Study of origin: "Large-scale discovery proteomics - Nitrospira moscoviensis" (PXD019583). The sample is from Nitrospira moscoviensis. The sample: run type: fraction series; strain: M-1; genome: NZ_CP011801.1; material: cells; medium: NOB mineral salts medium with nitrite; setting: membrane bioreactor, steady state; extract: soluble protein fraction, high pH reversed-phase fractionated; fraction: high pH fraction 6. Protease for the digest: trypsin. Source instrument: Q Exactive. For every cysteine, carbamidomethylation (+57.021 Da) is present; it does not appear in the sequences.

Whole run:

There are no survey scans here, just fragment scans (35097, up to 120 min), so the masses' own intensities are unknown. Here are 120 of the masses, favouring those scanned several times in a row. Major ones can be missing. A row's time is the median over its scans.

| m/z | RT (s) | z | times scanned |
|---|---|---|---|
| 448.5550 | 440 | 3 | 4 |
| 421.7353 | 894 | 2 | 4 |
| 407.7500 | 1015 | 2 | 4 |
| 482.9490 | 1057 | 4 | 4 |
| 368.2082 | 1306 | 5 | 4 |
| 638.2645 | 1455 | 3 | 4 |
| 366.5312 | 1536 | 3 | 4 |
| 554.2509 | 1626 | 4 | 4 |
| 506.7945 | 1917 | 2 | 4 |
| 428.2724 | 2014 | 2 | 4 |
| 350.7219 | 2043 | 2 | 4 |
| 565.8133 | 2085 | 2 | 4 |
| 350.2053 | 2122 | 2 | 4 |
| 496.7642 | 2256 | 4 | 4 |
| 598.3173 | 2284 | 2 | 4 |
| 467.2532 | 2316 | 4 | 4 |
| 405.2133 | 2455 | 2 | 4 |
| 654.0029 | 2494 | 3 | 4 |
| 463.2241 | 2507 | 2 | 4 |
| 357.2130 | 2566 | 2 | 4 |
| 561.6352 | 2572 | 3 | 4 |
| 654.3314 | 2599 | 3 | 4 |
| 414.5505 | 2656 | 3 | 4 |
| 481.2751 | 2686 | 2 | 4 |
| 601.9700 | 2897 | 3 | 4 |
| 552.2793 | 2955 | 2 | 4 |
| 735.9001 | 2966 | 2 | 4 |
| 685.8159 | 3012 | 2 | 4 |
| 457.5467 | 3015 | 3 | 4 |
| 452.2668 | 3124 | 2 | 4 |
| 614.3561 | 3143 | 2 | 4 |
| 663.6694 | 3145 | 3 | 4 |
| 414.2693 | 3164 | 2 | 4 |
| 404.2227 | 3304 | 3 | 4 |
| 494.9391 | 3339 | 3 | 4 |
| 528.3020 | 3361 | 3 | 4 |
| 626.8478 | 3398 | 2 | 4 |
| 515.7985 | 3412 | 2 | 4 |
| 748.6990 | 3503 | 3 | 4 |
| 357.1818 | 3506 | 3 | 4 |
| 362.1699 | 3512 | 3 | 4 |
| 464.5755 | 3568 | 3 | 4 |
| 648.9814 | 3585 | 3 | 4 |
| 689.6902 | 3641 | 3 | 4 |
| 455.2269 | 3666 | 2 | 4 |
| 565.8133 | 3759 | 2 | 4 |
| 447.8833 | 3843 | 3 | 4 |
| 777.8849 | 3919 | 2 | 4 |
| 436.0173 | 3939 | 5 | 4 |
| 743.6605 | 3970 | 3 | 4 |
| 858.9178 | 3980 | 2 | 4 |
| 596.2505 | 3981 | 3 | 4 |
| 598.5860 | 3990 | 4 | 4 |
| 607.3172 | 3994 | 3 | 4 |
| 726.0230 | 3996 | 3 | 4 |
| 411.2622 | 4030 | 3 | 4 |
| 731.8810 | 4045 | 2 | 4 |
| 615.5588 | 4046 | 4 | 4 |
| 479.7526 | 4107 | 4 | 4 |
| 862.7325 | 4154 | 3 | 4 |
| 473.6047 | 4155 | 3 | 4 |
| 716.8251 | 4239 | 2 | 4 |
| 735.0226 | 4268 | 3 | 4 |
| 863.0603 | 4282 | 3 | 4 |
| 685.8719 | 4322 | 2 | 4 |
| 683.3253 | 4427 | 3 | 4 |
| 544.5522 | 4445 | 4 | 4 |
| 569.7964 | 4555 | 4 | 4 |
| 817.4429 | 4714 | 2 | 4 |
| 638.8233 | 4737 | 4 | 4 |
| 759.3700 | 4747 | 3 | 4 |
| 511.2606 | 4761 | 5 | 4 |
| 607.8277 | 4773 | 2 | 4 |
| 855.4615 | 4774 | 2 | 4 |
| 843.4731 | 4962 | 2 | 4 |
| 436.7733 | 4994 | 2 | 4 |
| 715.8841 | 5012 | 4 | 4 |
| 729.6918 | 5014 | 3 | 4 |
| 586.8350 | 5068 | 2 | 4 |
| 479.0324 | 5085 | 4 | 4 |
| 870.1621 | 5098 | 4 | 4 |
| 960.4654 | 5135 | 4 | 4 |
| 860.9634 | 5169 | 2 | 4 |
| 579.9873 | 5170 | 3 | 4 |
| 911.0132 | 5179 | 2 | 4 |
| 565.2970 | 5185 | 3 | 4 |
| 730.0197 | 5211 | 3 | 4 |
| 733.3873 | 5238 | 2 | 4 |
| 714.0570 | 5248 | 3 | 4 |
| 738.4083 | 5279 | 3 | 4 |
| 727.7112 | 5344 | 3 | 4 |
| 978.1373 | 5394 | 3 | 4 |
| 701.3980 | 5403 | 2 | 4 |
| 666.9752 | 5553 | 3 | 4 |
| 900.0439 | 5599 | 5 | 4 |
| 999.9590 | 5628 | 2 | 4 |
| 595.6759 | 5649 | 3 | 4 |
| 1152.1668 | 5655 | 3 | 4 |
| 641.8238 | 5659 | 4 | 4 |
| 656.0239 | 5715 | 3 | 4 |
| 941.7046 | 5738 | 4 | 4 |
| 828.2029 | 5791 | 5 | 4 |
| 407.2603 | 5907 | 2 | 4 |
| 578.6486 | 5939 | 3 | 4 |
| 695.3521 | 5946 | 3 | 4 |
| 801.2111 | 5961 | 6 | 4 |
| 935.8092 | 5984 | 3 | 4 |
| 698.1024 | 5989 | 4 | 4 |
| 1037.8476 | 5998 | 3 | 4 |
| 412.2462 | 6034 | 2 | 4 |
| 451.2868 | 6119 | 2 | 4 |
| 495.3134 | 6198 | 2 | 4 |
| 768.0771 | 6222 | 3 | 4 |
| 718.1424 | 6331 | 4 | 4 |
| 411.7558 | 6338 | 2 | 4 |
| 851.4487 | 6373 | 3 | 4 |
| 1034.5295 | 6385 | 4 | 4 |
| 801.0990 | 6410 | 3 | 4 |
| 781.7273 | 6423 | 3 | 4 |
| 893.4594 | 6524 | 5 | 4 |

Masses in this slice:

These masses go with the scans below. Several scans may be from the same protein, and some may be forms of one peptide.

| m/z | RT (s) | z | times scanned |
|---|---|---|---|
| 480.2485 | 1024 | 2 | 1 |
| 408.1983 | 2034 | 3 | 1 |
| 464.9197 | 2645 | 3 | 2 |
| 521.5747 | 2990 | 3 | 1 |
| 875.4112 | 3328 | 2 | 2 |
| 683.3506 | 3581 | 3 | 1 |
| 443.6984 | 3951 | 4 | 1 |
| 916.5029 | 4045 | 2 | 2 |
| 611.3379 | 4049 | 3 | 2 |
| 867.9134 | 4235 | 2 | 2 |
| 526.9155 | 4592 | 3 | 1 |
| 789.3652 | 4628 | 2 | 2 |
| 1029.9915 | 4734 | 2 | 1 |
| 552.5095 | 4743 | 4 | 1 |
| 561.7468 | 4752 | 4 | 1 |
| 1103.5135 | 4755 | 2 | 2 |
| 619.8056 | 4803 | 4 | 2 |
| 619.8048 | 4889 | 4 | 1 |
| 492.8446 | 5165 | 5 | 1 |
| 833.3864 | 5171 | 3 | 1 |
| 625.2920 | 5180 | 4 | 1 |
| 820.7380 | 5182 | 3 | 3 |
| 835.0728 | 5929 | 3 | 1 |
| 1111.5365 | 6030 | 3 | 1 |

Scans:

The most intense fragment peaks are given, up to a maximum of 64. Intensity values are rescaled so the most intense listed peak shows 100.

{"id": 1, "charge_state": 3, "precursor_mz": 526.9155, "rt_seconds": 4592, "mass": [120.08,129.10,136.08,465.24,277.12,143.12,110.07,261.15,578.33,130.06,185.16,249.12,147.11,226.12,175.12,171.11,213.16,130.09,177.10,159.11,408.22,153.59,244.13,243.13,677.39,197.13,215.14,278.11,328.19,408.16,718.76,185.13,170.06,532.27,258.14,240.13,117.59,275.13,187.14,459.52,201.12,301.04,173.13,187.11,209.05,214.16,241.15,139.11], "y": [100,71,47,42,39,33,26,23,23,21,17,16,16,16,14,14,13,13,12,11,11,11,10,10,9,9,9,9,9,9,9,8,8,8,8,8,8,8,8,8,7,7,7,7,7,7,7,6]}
Leading candidate: FEMYNDTVLGFNK picked at isotope +1
ID confidence: near certain, 99%
Alternatives: n/a
Protein: Putative Nitrite oxidoreductase, beta subunit (NITMOv2_4533, A0A0K2GJX9)
Fragment annotation:
120.08  imm F
129.10  y_1-18
136.08  imm Y
465.24  y_4
277.12  b_2
143.12  internal LG-28
261.15  y_2
578.33  y_5
185.16  internal VL-28
249.12  a_2
147.11  y_1
171.11  internal LG
213.16  internal VL
130.09  y_1-17
408.22  y_3
244.13  y_2-17
677.39  y_6
278.11  internal YN
408.16  b_3
201.12  internal TV
173.13  internal TV-28

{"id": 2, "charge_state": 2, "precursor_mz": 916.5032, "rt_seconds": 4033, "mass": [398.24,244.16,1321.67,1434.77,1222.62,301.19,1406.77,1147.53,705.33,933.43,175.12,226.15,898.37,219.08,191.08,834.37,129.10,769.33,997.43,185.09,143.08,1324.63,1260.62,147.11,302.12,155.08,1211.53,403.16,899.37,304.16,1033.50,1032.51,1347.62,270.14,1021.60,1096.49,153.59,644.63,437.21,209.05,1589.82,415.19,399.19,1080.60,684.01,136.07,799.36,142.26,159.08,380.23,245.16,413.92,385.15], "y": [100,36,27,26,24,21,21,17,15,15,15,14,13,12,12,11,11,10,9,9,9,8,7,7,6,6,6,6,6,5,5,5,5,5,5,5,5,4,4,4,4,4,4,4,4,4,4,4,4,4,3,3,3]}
Leading candidate: ASQQIIFRYDVIPGPK
ID confidence: near certain, 99%
Alternatives: n/a
Protein: Putative Nitrite oxidoreductase, beta subunit (NITMOv2_4533, A0A0K2GJX9)
Fragment annotation:
398.24  y_4
244.16  y_2
1321.67  b_11
1434.77  b_12
1222.62  b_10
301.19  y_3
1406.77  a_12
226.15  y_2-18
129.10  y_1-18
147.11  y_1
155.08  internal PG
415.19  b_4
136.07  imm Y
159.08  b_2
380.23  y_4-18

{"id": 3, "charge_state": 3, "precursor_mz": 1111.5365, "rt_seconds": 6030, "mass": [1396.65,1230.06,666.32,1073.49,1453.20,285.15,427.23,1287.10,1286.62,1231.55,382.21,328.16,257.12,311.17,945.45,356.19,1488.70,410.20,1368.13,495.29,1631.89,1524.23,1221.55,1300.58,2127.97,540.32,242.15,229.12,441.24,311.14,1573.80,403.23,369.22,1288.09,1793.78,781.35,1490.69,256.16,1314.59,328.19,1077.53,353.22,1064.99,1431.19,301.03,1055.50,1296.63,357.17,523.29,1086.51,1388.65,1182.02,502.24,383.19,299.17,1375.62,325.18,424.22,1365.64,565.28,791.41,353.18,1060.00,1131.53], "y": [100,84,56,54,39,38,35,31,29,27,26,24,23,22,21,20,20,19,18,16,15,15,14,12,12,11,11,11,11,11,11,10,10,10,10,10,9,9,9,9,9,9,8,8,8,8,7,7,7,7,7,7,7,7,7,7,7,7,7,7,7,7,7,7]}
Leading candidate: VGQAAIGYIPTDQEWRFVNIYEDTATSMR picked at isotope +1
ID confidence: very likely, 90%
Alternatives: n/a
Protein: Putative Nitrite oxidoreductase, beta subunit (NITMOv2_4533, A0A0K2GJX9)
Fragment annotation:
1396.65  y_23^2
1230.06  y_20^2
666.32  y_6
1073.49  y_17^2
1453.20  y_24^2
285.15  b_3
427.23  b_5
1286.62  y_21^2
328.16  internal GQAA
257.12  internal GQA
356.19  b_4
1488.70  y_25^2
410.20  b_5-17
1368.13  y_22^2
1524.23  y_26^2
1221.55  y_20-17^2
1300.58  y_11
2127.97  y_17-18
540.32  b_6
242.15  internal AIG
781.35  y_7
256.16  internal AAI
328.19  a_4
1064.99  y_17-17^2
523.29  b_6-17
565.28  y_5

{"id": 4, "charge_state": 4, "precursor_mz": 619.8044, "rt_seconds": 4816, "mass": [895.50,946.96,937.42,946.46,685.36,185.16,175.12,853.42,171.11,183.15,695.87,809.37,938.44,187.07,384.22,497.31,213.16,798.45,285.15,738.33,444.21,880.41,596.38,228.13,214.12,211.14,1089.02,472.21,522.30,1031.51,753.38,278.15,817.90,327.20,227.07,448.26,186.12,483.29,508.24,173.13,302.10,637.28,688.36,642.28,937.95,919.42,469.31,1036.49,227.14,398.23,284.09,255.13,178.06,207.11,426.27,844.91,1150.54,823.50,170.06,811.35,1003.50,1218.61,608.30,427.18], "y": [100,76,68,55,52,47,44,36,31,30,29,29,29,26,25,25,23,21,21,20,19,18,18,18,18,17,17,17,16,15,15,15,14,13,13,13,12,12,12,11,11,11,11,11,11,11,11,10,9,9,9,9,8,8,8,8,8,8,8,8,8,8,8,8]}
Leading candidate: IGEDGLWAEDRW(ox)HPLYYAIR
ID confidence: likely, 70%
Alternatives: n/a
Protein: Putative Nitrite oxidoreductase, beta subunit (NITMOv2_4533, A0A0K2GJX9), if the peptide is right
Fragment annotation:
895.50  y_7
946.96  y_14^2 isotope
946.46  y_14^2
685.36  y_5
175.12  y_1
853.42  y_13^2
171.11  b_2
695.87  y_10^2
798.45  y_6
1089.02  y_17^2
472.21  internal AEDR
522.30  y_4
1031.51  y_16^2
753.38  y_11^2
817.90  y_12^2
448.26  y_7^2
302.10  internal GED
937.95  y_14-17^2
284.09  internal GED-18
844.91  y_13-17^2
608.30  internal PLYYA

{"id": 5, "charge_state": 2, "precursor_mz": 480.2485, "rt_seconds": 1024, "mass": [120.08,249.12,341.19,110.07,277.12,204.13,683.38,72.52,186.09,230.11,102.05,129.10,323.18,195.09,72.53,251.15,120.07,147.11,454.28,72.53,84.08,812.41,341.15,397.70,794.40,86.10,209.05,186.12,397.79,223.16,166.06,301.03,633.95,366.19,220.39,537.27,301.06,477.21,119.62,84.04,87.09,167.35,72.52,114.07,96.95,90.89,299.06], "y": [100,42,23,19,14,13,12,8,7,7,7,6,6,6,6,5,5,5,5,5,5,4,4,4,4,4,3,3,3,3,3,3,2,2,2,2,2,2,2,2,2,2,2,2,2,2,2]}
Leading candidate: FETQIHGK
ID confidence: near certain, 99%
Alternatives: n/a
Protein: Putative Nitrite oxidoreductase, beta subunit (NITMOv2_4533, A0A0K2GJX9)
Fragment annotation:
120.08  imm F
249.12  a_2
341.19  y_3
110.07  imm H
277.12  b_2
204.13  y_2
683.38  y_6
230.11  internal TQ
102.05  imm E
129.10  y_1-18
323.18  y_3-18
195.09  internal HG
251.15  internal IH
147.11  y_1
454.28  y_4
84.08  imm K-17
812.41  y_7
794.40  y_7-18
86.10  imm L/I
186.12  y_2-18
223.16  internal IH-28
84.04  imm E-18

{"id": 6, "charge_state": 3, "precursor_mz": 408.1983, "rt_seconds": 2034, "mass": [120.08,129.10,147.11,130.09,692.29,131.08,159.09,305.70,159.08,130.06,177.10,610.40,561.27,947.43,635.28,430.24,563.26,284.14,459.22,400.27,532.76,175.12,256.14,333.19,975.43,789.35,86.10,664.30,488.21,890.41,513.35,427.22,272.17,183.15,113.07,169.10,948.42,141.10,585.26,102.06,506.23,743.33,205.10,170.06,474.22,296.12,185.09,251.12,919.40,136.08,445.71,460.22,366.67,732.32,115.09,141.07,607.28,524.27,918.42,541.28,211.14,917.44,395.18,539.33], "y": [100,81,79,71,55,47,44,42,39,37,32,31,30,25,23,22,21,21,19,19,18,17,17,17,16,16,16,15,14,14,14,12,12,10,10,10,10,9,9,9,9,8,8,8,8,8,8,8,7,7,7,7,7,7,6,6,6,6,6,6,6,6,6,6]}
Leading candidate: TGFSRDEPWK
ID confidence: near certain, 99%
Alternatives: n/a
Protein: Putative Nitrite oxidoreductase, beta subunit (NITMOv2_4533, A0A0K2GJX9)
Fragment annotation:
120.08  imm F
129.10  y_1-18
147.11  y_1
130.09  y_1-17
131.08  a_2
159.09  imm W
159.08  b_2
177.10  internal GF-28
561.27  y_9^2
430.24  y_3
284.14  internal PW
459.22  y_7^2
532.76  y_8^2
256.14  internal PW-28
333.19  y_2
664.30  b_6
488.21  internal SRDE
890.41  b_8
102.06  imm E
506.23  internal FSRD
205.10  internal GF
445.71  b_8^2
141.07  b_2-18
541.28  y_4-18
917.44  y_7

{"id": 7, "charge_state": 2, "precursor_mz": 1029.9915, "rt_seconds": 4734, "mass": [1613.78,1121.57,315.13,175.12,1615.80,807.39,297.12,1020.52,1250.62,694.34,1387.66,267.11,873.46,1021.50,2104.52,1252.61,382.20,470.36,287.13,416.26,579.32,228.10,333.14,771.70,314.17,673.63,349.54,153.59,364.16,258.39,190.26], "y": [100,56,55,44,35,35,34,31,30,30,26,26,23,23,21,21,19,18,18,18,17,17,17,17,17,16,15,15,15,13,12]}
Leading candidate: TGSSLPEHETFFFYLQR
ID confidence: near certain, 99%
Alternatives: n/a
Protein: Putative Nitrite oxidoreductase, beta subunit (NITMOv2_4533, A0A0K2GJX9)
Fragment annotation:
1613.78  y_12
1121.57  y_8
315.13  b_4-18
175.12  y_1
807.39  y_12^2
1020.52  y_7
1250.62  y_9
694.34  y_10^2
1387.66  y_10
267.11  internal EH
873.46  y_6
1021.50  parent-17^2
416.26  y_3
579.32  y_4
228.10  b_3-18
333.14  b_4
364.16  internal PEH

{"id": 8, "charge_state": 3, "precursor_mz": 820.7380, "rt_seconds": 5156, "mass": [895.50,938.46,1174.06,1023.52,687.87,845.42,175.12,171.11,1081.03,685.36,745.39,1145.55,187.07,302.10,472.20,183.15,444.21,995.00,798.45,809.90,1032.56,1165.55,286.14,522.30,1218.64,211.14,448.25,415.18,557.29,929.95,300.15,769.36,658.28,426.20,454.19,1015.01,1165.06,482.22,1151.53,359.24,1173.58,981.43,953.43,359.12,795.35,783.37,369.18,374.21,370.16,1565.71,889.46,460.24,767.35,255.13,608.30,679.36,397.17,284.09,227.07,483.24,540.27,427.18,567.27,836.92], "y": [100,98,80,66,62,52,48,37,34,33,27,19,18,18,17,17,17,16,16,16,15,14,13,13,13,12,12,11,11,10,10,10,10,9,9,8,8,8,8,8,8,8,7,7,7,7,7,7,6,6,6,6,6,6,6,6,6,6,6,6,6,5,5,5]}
Leading candidate: IGEDGLWAEDRWHPLYYAIR
ID confidence: near certain, 99%
Alternatives: n/a
Protein: Putative Nitrite oxidoreductase, beta subunit (NITMOv2_4533, A0A0K2GJX9)
Fragment annotation:
895.50  y_7
938.46  y_14^2
1174.06  y_19^2
1023.52  y_16^2
687.87  y_10^2
845.42  y_13^2
175.12  y_1
171.11  b_2
1081.03  y_17^2
685.36  y_5
745.39  y_11^2
1145.55  y_18^2
187.07  internal GE
302.10  internal GED
472.20  b_5
183.15  internal PL-28
444.21  a_5
995.00  y_15^2
798.45  y_6
809.90  y_12^2
1032.56  y_8
1165.55  y_19-17^2
286.14  internal DGL
522.30  y_4
1218.64  y_9
211.14  internal PL
448.25  y_7^2
415.18  b_4
929.95  y_14-17^2
300.15  b_3
454.19  b_5-18
1015.01  y_16-17^2
1165.06  y_19-18^2
359.24  y_3
953.43  b_9-18
359.12  internal GEDG
374.21  internal PLY
1565.71  b_13
608.30  internal PLYYA
679.36  y_10-17^2
397.17  b_4-18
284.09  internal GED-18
567.27  b_6-18
836.92  y_13-17^2

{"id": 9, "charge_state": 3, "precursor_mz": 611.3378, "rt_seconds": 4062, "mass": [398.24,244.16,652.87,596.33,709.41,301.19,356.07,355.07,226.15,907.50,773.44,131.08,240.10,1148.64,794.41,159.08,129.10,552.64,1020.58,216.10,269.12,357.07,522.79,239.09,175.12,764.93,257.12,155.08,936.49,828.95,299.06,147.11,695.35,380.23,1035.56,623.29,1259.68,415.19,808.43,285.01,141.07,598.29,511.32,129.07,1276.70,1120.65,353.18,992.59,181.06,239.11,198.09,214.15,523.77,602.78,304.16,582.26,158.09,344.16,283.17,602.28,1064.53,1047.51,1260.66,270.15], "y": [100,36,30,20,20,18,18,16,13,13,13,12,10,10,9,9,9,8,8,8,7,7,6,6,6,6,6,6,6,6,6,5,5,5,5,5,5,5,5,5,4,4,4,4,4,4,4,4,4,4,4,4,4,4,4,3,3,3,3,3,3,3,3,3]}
Same neutral mass as scan 2, at another charge and at about the same time. Recurring here: that scan's b_2, b_4, y_1, y_2, y_3 and y_4.
Leading candidate: ASQQIIFRYDVIPGPK
ID confidence: near certain, 99%
Alternatives: n/a
Protein: Putative Nitrite oxidoreductase, beta subunit (NITMOv2_4533, A0A0K2GJX9)
Fragment annotation:
398.24  y_4
244.16  y_2
652.87  y_11^2
596.33  y_10^2
709.41  y_12^2
301.19  y_3
226.15  y_2-18
773.44  y_13^2
131.08  a_2
159.08  b_2
129.10  y_1-18
216.10  internal SQ
269.12  b_3-18
522.79  y_9^2
764.93  y_13-17^2
257.12  internal QQ
155.08  internal PG
828.95  y_14-17^2
147.11  y_1
380.23  y_4-18
415.19  b_4
141.07  b_2-18
511.32  y_5
198.09  internal SQ-18
582.26  internal FRYD
344.16  internal SQQ
283.17  y_3-18

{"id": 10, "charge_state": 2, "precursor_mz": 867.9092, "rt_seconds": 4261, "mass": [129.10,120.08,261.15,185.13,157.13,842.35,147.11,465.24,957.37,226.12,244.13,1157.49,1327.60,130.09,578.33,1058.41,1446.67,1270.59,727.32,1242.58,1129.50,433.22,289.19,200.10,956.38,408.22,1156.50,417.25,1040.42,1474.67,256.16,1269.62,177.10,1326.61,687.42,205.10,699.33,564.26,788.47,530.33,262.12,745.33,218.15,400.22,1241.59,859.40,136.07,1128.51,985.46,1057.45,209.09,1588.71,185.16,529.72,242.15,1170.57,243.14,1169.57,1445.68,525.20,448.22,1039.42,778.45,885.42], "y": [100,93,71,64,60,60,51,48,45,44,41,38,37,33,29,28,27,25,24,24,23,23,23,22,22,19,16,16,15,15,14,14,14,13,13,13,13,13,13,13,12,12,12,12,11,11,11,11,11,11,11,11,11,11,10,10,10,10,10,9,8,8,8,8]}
Leading candidate: RFEMYN(deam)DTVLGFNK
ID confidence: near certain, 99%
Alternatives: n/a
Protein: Putative Nitrite oxidoreductase, beta subunit (NITMOv2_4533, A0A0K2GJX9)
Fragment annotation:
129.10  y_1-18
120.08  imm F
261.15  y_2
842.35  b_6
147.11  y_1
465.24  y_4
957.37  b_7
244.13  y_2-17
1157.49  b_9
1327.60  b_11
130.09  y_1-17
578.33  y_5
1058.41  b_8
1446.67  a_12
1270.59  b_10
727.32  b_5
1242.58  a_10
1129.50  a_9
433.22  b_3
408.22  y_3
417.25  internal VLGF
1040.42  b_8-18
1474.67  b_12
177.10  internal GF-28
205.10  internal GF
699.33  a_5
564.26  b_4
262.12  internal FN
859.40  parent-17^2
136.07  imm Y
1588.71  b_13
529.72  b_8^2
243.14  y_2-18
448.22  y_4-17
778.45  y_7

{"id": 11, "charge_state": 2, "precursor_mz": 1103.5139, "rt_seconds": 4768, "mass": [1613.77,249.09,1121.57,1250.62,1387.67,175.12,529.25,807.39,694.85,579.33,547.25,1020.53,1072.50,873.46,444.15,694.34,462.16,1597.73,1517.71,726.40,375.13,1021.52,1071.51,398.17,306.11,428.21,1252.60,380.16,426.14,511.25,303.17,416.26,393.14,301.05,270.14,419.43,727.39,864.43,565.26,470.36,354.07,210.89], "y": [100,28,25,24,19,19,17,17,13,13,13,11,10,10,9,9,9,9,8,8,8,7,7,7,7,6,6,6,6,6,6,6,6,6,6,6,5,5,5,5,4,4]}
Relative to scan 7, the neutral mass is about 147.04 Da heavier. Recurring here: that scan's y_6, y_7, y_8, y_9, y_10, y_10^2, y_12 and y_12^2.
Leading candidate: M(ox)TGSSLPEHETFFFYLQR
ID confidence: near certain, 99%
Alternatives: n/a
Protein: Putative Nitrite oxidoreductase, beta subunit (NITMOv2_4533, A0A0K2GJX9)
Fragment annotation:
1613.77  y_12
249.09  b_2
1121.57  y_8
1250.62  y_9
1387.67  y_10
175.12  y_1
807.39  y_12^2
694.85  y_10^2 isotope
579.33  y_4
1020.53  y_7
873.46  y_6
694.34  y_10^2
462.16  b_5-18
726.40  y_5
375.13  b_4-18
1071.51  parent-64^2
306.11  b_3
303.17  y_2
416.26  y_3
393.14  b_4

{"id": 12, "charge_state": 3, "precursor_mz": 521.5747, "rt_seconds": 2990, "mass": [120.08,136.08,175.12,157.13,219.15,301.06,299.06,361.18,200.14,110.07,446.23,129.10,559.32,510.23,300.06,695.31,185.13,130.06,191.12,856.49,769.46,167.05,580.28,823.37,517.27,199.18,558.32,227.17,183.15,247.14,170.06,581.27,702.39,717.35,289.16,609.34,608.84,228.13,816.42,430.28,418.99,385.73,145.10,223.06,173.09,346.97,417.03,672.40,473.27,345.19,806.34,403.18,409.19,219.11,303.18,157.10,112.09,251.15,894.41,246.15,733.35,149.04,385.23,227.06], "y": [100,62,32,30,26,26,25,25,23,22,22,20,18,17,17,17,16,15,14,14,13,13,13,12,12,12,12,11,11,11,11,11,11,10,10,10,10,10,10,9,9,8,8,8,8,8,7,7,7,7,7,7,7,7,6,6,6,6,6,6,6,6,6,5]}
Leading candidate: FVNIYEDTATSM(ox)R
ID confidence: near certain, 99%
Alternatives: n/a
Protein: Putative Nitrite oxidoreductase, beta subunit (NITMOv2_4533, A0A0K2GJX9)
Fragment annotation:
120.08  imm F
136.08  imm Y
175.12  y_1
219.15  a_2
361.18  b_3
510.23  y_4
517.27  y_5-64
247.14  b_2
581.27  y_5
345.19  y_3-64
409.19  y_3
112.09  imm R-17
733.35  y_7-64

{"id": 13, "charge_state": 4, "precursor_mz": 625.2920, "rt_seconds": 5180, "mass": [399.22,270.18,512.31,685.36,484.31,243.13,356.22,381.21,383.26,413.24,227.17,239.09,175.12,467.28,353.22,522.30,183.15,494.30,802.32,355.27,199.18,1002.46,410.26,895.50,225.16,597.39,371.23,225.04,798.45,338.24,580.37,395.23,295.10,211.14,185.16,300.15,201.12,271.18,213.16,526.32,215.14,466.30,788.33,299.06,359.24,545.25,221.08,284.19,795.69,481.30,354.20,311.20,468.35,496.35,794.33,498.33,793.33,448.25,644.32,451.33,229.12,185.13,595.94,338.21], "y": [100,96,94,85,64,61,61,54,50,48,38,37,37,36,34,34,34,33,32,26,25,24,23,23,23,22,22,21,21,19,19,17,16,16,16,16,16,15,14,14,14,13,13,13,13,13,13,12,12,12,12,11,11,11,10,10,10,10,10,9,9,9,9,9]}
Leading candidate: IGEDGLWAEDRWHPLYYAIR with a calcium ion in place of two protons (+37.947 Da) (unlocalised)
ID confidence: toss-up, 40%
Alternatives: n/a
Protein: Putative Nitrite oxidoreductase, beta subunit (NITMOv2_4533, A0A0K2GJX9), if the peptide is right
Fragment annotation:
685.36  y_5
175.12  y_1
522.30  y_4
802.32  b_13^2
895.50  y_7
798.45  y_6
300.15  b_3
359.24  y_3
795.69  y_19^3
793.33  b_13-18^2
448.25  y_7^2

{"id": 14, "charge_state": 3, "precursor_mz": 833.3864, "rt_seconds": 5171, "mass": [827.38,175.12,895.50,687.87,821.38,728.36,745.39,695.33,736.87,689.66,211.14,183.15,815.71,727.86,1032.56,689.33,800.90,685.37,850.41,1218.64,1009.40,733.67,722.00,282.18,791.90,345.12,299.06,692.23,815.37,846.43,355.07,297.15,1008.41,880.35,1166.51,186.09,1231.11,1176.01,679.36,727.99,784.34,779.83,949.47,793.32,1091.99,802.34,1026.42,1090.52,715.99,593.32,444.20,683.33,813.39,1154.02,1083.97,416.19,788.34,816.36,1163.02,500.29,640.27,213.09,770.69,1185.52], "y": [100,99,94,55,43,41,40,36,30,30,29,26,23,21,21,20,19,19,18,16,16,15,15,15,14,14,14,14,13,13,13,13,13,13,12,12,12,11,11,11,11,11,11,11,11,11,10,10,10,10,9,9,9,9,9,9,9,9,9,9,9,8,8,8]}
Leading candidate: IGEDGLWAEDRWHPLYYAIR with a calcium ion in place of two protons (+37.947 Da) (unlocalised)
ID confidence: toss-up, 40%
Alternatives: n/a
Protein: Putative Nitrite oxidoreductase, beta subunit (NITMOv2_4533, A0A0K2GJX9), if the peptide is right
Fragment annotation:
827.38  parent-18^3
175.12  y_1
895.50  y_7
687.87  y_10^2
745.39  y_11^2
736.87  y_11-17^2
211.14  internal PL
183.15  internal PL-28
1032.56  y_8
800.90  y_12-18^2
685.37  y_5
1218.64  y_9
1009.40  b_9
880.35  b_8
679.36  y_10-17^2
793.32  b_13-18^2
802.34  b_13^2
1154.02  b_19-17^2

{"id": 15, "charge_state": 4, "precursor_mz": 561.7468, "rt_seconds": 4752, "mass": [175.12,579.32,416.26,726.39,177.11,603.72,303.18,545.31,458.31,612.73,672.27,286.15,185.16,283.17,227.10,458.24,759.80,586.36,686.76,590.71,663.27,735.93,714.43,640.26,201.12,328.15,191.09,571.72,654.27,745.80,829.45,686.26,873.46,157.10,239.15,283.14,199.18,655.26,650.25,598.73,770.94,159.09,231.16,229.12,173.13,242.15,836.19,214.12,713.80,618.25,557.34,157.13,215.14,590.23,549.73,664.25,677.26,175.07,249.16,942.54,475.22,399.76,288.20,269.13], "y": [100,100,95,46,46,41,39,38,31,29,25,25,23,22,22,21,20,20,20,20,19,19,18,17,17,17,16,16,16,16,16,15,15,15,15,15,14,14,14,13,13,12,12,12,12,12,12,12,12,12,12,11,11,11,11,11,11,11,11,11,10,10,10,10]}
Leading candidate: M(ox)TGSSLPEHETFFFYLQR, carrying a calcium ion in place of two protons (+37.947 Da) at an undetermined site
ID confidence: toss-up, 40%
Alternatives: n/a
Protein: Putative Nitrite oxidoreductase, beta subunit (NITMOv2_4533, A0A0K2GJX9), if the peptide is right
Fragment annotation:
175.12  y_1
579.32  y_4
416.26  y_3
726.39  y_5
603.72  b_11-18^2
303.18  y_2
612.73  b_11^2
286.15  y_2-17
759.80  b_13^2
686.76  b_12^2 isotope
686.26  b_12^2
873.46  y_6
677.26  b_12-18^2

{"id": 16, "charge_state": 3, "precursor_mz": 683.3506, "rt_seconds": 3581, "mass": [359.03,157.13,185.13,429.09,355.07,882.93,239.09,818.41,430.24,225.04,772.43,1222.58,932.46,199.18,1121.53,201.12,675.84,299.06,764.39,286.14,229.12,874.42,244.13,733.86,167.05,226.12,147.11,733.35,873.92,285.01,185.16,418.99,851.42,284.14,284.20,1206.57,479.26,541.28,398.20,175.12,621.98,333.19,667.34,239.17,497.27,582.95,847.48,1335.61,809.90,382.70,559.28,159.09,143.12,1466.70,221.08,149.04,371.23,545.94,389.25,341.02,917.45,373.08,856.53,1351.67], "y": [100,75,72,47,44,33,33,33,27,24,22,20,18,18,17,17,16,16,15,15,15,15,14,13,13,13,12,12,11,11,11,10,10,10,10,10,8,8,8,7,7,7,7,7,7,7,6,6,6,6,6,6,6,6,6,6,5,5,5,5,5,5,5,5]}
Relative to scan 6, the neutral mass is about 825.46 Da heavier. Recurring here: scan 6's y_1, y_2, y_3 and y_7.
Leading candidate: ALVEGIDKTGFSRDEPWK
ID confidence: near certain, 99%
Alternatives: n/a
Protein: Putative Nitrite oxidoreductase, beta subunit (NITMOv2_4533, A0A0K2GJX9)
Fragment annotation:
157.13  a_2
185.13  b_2
882.93  y_15^2
818.41  y_14^2
430.24  y_3
1222.58  y_10
932.46  y_16^2
1121.53  y_9
201.12  internal VE-28
675.84  y_11^2
286.14  internal VEG
229.12  internal VE
874.42  y_15-17^2
244.13  internal DK
733.86  y_12^2 isotope
147.11  y_1
733.35  y_12^2
873.92  y_15-18^2
284.14  internal PW
284.20  b_3
541.28  y_4-18
621.98  y_16^3
333.19  y_2
809.90  b_15^2
559.28  y_4
159.09  imm W
917.45  y_7

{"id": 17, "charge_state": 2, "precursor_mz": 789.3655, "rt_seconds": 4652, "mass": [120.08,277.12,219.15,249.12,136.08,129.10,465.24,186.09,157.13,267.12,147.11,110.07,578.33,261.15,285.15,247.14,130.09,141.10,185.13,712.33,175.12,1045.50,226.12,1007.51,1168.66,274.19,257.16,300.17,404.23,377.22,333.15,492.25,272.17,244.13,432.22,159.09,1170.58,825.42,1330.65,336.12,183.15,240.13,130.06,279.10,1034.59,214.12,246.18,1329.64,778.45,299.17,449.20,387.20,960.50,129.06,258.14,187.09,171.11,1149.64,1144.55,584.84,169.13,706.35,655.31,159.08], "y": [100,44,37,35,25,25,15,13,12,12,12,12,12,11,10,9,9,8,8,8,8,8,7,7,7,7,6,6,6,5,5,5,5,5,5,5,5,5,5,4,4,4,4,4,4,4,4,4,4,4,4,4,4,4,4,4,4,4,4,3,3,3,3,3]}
Against scan 10, this peptide measures about 157.09 Da lighter. The peaks in common include scan 10's y_1, y_2, y_4, y_5 and y_7.
Leading candidate: FEMYNDTVLGFNK
ID confidence: near certain, 99%
Alternatives: n/a
Protein: Putative Nitrite oxidoreductase, beta subunit (NITMOv2_4533, A0A0K2GJX9)
Fragment annotation:
120.08  imm F
277.12  b_2
249.12  a_2
136.08  imm Y
129.10  y_1-18
465.24  y_4
147.11  y_1
578.33  y_5
261.15  y_2
130.09  y_1-17
1007.51  y_9
244.13  y_2-17
432.22  internal LGFN
1170.58  y_10
778.45  y_7
171.11  internal LG

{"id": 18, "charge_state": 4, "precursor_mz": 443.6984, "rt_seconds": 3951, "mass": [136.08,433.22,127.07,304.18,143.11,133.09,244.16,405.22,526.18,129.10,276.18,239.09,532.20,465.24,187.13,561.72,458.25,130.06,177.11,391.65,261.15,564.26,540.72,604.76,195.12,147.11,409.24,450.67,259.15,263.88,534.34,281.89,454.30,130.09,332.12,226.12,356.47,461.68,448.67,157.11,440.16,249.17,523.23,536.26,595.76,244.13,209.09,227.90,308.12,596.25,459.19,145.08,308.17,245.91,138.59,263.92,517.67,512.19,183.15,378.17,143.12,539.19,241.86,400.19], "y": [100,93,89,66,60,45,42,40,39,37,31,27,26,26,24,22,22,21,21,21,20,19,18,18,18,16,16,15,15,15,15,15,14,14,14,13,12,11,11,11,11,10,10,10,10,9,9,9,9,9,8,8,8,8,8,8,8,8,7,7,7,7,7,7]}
Relative to scan 10, the neutral mass is about 36.96 Da heavier. Shared peaks include scan 10's b_3, b_4, y_1, y_2 and y_4.
Leading candidate: RFEMYNDTVLGFNK, carrying a calcium ion in place of two protons (+37.947 Da) at an undetermined site
ID confidence: very likely, 90%
Alternatives: n/a
Protein: Putative Nitrite oxidoreductase, beta subunit (NITMOv2_4533, A0A0K2GJX9)
Fragment annotation:
136.08  imm Y
433.22  b_3
304.18  b_2
405.22  a_3
129.10  y_1-18
276.18  a_2
465.24  y_4
261.15  y_2
564.26  b_4
604.76  y_10^2
147.11  y_1
130.09  y_1-17
523.23  y_9^2
536.26  a_4
595.76  y_10-18^2
244.13  y_2-17
596.25  y_10-17^2
539.19  b_8-18^2

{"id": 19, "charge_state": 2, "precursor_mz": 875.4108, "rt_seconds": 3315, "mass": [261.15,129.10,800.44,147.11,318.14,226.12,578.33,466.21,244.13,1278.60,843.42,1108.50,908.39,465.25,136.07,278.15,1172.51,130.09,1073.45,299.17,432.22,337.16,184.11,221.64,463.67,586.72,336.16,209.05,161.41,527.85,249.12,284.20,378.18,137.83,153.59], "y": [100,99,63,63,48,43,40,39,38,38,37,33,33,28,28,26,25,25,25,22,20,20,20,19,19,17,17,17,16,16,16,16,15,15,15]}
Against scan 10, this peptide measures about 15.00 Da heavier. Recurring here: scan 10's y_1, y_2, y_4 and y_5. Shifted by that mass: scan 10's b_9 to 1172.51.
Leading candidate: RFEM(ox)YNDTVLGFNK
ID confidence: very likely, 90%
Alternatives: n/a
Protein: Putative Nitrite oxidoreductase, beta subunit (NITMOv2_4533, A0A0K2GJX9)
Fragment annotation:
261.15  y_2
129.10  y_1-18
147.11  y_1
578.33  y_5
244.13  y_2-17
843.42  parent-64^2
1108.50  b_9-64
908.39  b_7-64
465.25  y_4
136.07  imm Y
1172.51  b_9
130.09  y_1-17
1073.45  b_8
432.22  internal LGFN

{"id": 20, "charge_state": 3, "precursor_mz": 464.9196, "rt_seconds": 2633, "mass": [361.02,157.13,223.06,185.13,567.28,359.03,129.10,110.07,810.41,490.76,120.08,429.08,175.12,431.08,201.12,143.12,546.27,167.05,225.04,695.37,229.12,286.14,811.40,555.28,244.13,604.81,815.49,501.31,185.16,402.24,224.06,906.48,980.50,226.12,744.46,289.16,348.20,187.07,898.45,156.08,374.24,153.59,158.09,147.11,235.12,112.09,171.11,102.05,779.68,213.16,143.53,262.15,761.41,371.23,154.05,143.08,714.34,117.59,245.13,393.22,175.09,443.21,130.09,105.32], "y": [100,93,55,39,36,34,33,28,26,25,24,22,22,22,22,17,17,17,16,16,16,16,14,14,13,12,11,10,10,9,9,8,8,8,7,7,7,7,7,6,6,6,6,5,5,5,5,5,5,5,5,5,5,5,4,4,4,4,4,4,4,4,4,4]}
Compared with scan 16, the neutral mass is about 655.29 Da lighter. The peaks in common include scan 16's b_2. Moved by the same mass, divided by the ion's charge: that scan's y_10 to 567.28 (y_5 here), y_11^2 to 348.20 (y_6^2 here), y_14^2 to 490.76 (y_9^2 here), y_15^2 to 555.28 (y_10^2 here), y_16^2 to 604.81 (y_11^2 here).
Leading candidate: ALVEGIDKTGFSR
ID confidence: near certain, 99%
Alternatives: n/a
Protein: Putative Nitrite oxidoreductase, beta subunit (NITMOv2_4533, A0A0K2GJX9)
Fragment annotation:
157.13  a_2
185.13  b_2
567.28  y_5
810.41  y_7
490.76  y_9^2
120.08  imm F
175.12  y_1
546.27  y_10-18^2
695.37  y_6
286.14  internal VEG
555.28  y_10^2
604.81  y_11^2
906.48  y_8-17
980.50  y_9
348.20  y_6^2
158.09  y_1-17
112.09  imm R-17
102.05  imm E
262.15  y_2
245.13  y_2-17

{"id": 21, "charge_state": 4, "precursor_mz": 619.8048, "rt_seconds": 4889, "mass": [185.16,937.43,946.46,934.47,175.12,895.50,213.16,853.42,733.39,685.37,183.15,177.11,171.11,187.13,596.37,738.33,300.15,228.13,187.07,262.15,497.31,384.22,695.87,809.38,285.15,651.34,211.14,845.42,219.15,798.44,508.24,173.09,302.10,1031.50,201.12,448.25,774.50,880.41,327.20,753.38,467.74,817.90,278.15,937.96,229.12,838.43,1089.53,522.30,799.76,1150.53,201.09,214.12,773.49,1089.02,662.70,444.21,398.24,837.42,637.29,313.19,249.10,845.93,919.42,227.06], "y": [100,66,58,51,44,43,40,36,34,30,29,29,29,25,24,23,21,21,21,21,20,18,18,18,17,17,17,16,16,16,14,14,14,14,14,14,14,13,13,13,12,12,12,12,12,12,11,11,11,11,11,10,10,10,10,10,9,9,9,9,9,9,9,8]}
Compared with scan 8, the neutral mass is about 16.00 Da heavier. The peaks in common include that scan's b_2, b_3, y_1, y_4, y_5, y_6, y_7 and y_7^2. Shifted by that mass, divided by the ion's charge: that scan's y_10^2 to 695.87, y_11^2 to 753.38, y_12^2 to 817.90, y_13^2 to 853.42, y_14^2 to 946.46.
Leading candidate: IGEDGLWAEDRW(ox)HPLYYAIR
ID confidence: likely, 70%
Alternatives: n/a
Protein: Putative Nitrite oxidoreductase, beta subunit (NITMOv2_4533, A0A0K2GJX9), if the peptide is right
Fragment annotation:
946.46  y_14^2
175.12  y_1
895.50  y_7
853.42  y_13^2
685.37  y_5
171.11  b_2
300.15  b_3
695.87  y_10^2
798.44  y_6
302.10  internal GED
1031.50  y_16^2
448.25  y_7^2
753.38  y_11^2
817.90  y_12^2
937.96  y_14-17^2
522.30  y_4
1089.02  y_17^2

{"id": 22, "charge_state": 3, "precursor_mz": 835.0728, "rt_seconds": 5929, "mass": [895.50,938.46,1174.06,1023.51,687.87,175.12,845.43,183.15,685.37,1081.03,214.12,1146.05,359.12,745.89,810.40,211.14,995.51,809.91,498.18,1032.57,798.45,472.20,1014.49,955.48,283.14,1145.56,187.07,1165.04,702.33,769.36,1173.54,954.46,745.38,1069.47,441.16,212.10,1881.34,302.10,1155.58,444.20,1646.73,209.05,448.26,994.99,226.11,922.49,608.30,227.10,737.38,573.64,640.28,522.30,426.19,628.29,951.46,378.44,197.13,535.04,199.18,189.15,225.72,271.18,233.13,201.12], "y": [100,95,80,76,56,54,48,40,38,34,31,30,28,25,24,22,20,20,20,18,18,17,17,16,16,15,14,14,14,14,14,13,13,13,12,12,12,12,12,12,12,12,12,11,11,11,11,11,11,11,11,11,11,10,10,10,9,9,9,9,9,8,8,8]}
Relative to scan 8, this peptide measures about 43.00 Da heavier. Shared peaks include that scan's y_11^2, y_12^2, y_13^2, y_14^2, y_16^2, y_17^2, y_18^2 and y_19^2. Shifted by that mass: that scan's b_2 to 214.12.
Leading candidate: (carb)-IGEDGLWAEDRWHPLYYAIR
ID confidence: likely, 80%
Alternatives: n/a
Protein: Putative Nitrite oxidoreductase, beta subunit (NITMOv2_4533, A0A0K2GJX9), if the peptide is right
Fragment annotation:
895.50  y_7
938.46  y_14^2
1174.06  y_19^2
1023.51  y_16^2
687.87  y_10^2
175.12  y_1
845.43  y_13^2
183.15  internal PL-28
685.37  y_5
1081.03  y_17^2
214.12  b_2
1146.05  y_18^2 isotope
359.12  internal GEDG
810.40  y_12^2 isotope
211.14  internal PL
809.91  y_12^2
1032.57  y_8
798.45  y_6
1145.56  y_18^2
187.07  internal GE
1165.04  b_19^2
745.38  y_11^2
302.10  internal GED
448.26  y_7^2
522.30  y_4
628.29  b_6
271.18  y_2-17

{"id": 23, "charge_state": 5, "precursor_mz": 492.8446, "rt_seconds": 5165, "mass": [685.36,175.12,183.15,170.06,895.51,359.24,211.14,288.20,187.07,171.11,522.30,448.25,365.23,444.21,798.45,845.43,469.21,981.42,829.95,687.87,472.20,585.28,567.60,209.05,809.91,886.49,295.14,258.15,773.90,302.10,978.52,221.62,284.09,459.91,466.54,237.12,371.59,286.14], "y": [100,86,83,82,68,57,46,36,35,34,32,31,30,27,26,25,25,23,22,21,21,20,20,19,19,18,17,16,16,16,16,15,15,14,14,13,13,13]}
Same neutral mass as scan 8, in a different charge state and at about the same time. Shared peaks include that scan's y_4, y_5, y_6, y_7, y_7^2, y_10^2, y_12^2 and y_13^2.
Leading candidate: IGEDGLWAEDRWHPLYYAIR
ID confidence: near certain, 99%
Alternatives: n/a
Protein: Putative Nitrite oxidoreductase, beta subunit (NITMOv2_4533, A0A0K2GJX9)
Fragment annotation:
685.36  y_5
175.12  y_1
183.15  internal PL-28
895.51  y_7
359.24  y_3
211.14  internal PL
288.20  y_2
187.07  internal GE
171.11  b_2
522.30  y_4
448.25  y_7^2
444.21  a_5
798.45  y_6
845.43  y_13^2
687.87  y_10^2
472.20  b_5
585.28  b_6
809.91  y_12^2
302.10  internal GED
284.09  internal GED-18
286.14  internal DGL

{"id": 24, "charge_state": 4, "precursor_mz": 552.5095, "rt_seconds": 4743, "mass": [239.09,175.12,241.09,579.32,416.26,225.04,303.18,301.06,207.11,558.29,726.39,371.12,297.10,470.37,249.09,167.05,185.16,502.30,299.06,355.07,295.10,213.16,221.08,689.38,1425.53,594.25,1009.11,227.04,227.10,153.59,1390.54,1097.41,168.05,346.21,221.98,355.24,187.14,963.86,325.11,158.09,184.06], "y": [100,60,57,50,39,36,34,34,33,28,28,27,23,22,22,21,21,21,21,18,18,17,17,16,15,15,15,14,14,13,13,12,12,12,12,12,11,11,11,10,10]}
Leading candidate: M(ox)TGSSLPEHETFFFYLQR picked at isotope +1
ID confidence: very likely, 90%
Alternatives: n/a
Protein: Putative Nitrite oxidoreductase, beta subunit (NITMOv2_4533, A0A0K2GJX9)
Fragment annotation:
175.12  y_1
579.32  y_4
416.26  y_3
303.18  y_2
726.39  y_5
249.09  b_2
594.25  internal PEHET
158.09  y_1-17

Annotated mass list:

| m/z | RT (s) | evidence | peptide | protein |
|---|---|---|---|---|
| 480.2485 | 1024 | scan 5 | FETQIHGK | Putative Nitrite oxidoreductase, beta subunit (A0A0K2GJX9) |
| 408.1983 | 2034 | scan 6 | TGFSRDEPWK | Putative Nitrite oxidoreductase, beta subunit (A0A0K2GJX9) |
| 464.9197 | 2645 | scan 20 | ALVEGIDKTGFSR | Putative Nitrite oxidoreductase, beta subunit (A0A0K2GJX9) |
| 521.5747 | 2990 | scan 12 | FVNIYEDTATSM(ox)R | Putative Nitrite oxidoreductase, beta subunit (A0A0K2GJX9) |
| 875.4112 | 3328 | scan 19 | RFEM(ox)YNDTVLGFNK | Putative Nitrite oxidoreductase, beta subunit (A0A0K2GJX9) |
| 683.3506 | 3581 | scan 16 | ALVEGIDKTGFSRDEPWK | Putative Nitrite oxidoreductase, beta subunit (A0A0K2GJX9) |
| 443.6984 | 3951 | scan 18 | RFEMYNDTVLGFNK plus a calcium ion in place of two protons (+37.947 Da), site not determined | Putative Nitrite oxidoreductase, beta subunit (A0A0K2GJX9) |
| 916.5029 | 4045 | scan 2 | ASQQIIFRYDVIPGPK | Putative Nitrite oxidoreductase, beta subunit (A0A0K2GJX9) |
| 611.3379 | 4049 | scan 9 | ASQQIIFRYDVIPGPK | Putative Nitrite oxidoreductase, beta subunit (A0A0K2GJX9) |
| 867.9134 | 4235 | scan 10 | RFEMYN(deam)DTVLGFNK | Putative Nitrite oxidoreductase, beta subunit (A0A0K2GJX9) |
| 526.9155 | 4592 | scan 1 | FEMYNDTVLGFNK picked at isotope +1 | Putative Nitrite oxidoreductase, beta subunit (A0A0K2GJX9) |
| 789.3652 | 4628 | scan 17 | FEMYNDTVLGFNK | Putative Nitrite oxidoreductase, beta subunit (A0A0K2GJX9) |
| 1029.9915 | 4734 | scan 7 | TGSSLPEHETFFFYLQR | Putative Nitrite oxidoreductase, beta subunit (A0A0K2GJX9) |
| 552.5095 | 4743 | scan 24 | M(ox)TGSSLPEHETFFFYLQR picked at isotope +1 | Putative Nitrite oxidoreductase, beta subunit (A0A0K2GJX9) |
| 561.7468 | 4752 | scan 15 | M(ox)TGSSLPEHETFFFYLQR with a calcium ion in place of two protons (+37.947 Da); the site is not settled (only a guess) | Putative Nitrite oxidoreductase, beta subunit (A0A0K2GJX9), if the peptide is right |
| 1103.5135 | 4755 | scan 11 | M(ox)TGSSLPEHETFFFYLQR | Putative Nitrite oxidoreductase, beta subunit (A0A0K2GJX9) |
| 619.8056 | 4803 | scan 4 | IGEDGLWAEDRW(ox)HPLYYAIR (uncertain) | Putative Nitrite oxidoreductase, beta subunit (A0A0K2GJX9), if the peptide is right |
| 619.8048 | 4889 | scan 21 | IGEDGLWAEDRW(ox)HPLYYAIR (uncertain) | Putative Nitrite oxidoreductase, beta subunit (A0A0K2GJX9), if the peptide is right |
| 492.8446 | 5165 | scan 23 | IGEDGLWAEDRWHPLYYAIR | Putative Nitrite oxidoreductase, beta subunit (A0A0K2GJX9) |
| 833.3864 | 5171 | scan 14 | IGEDGLWAEDRWHPLYYAIR with a calcium ion in place of two protons (+37.947 Da); the site is not settled (only a guess) | Putative Nitrite oxidoreductase, beta subunit (A0A0K2GJX9), if the peptide is right |
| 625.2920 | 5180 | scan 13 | IGEDGLWAEDRWHPLYYAIR plus a calcium ion in place of two protons (+37.947 Da), site not determined (only a guess) | Putative Nitrite oxidoreductase, beta subunit (A0A0K2GJX9), if the peptide is right |
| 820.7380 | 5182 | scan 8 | IGEDGLWAEDRWHPLYYAIR | Putative Nitrite oxidoreductase, beta subunit (A0A0K2GJX9) |
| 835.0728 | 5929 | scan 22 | (carb)-IGEDGLWAEDRWHPLYYAIR (uncertain) | Putative Nitrite oxidoreductase, beta subunit (A0A0K2GJX9), if the peptide is right |
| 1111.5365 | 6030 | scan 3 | VGQAAIGYIPTDQEWRFVNIYEDTATSMR picked at isotope +1 | Putative Nitrite oxidoreductase, beta subunit (A0A0K2GJX9) |

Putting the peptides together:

- Scans 1, 2, 3, 5, 6, 7, 8, 9, 10, 11, 12, 16, 17, 18, 19, 20, 23 and 24: 12 peptides of Putative Nitrite oxidoreductase, beta subunit (NITMOv2_4533, A0A0K2GJX9). These scans cover residues 120-184, 285-304, 366-381 and 383-404 of its 429 residues. Scans 4, 13, 14, 15, 21 and 22 may belong here too.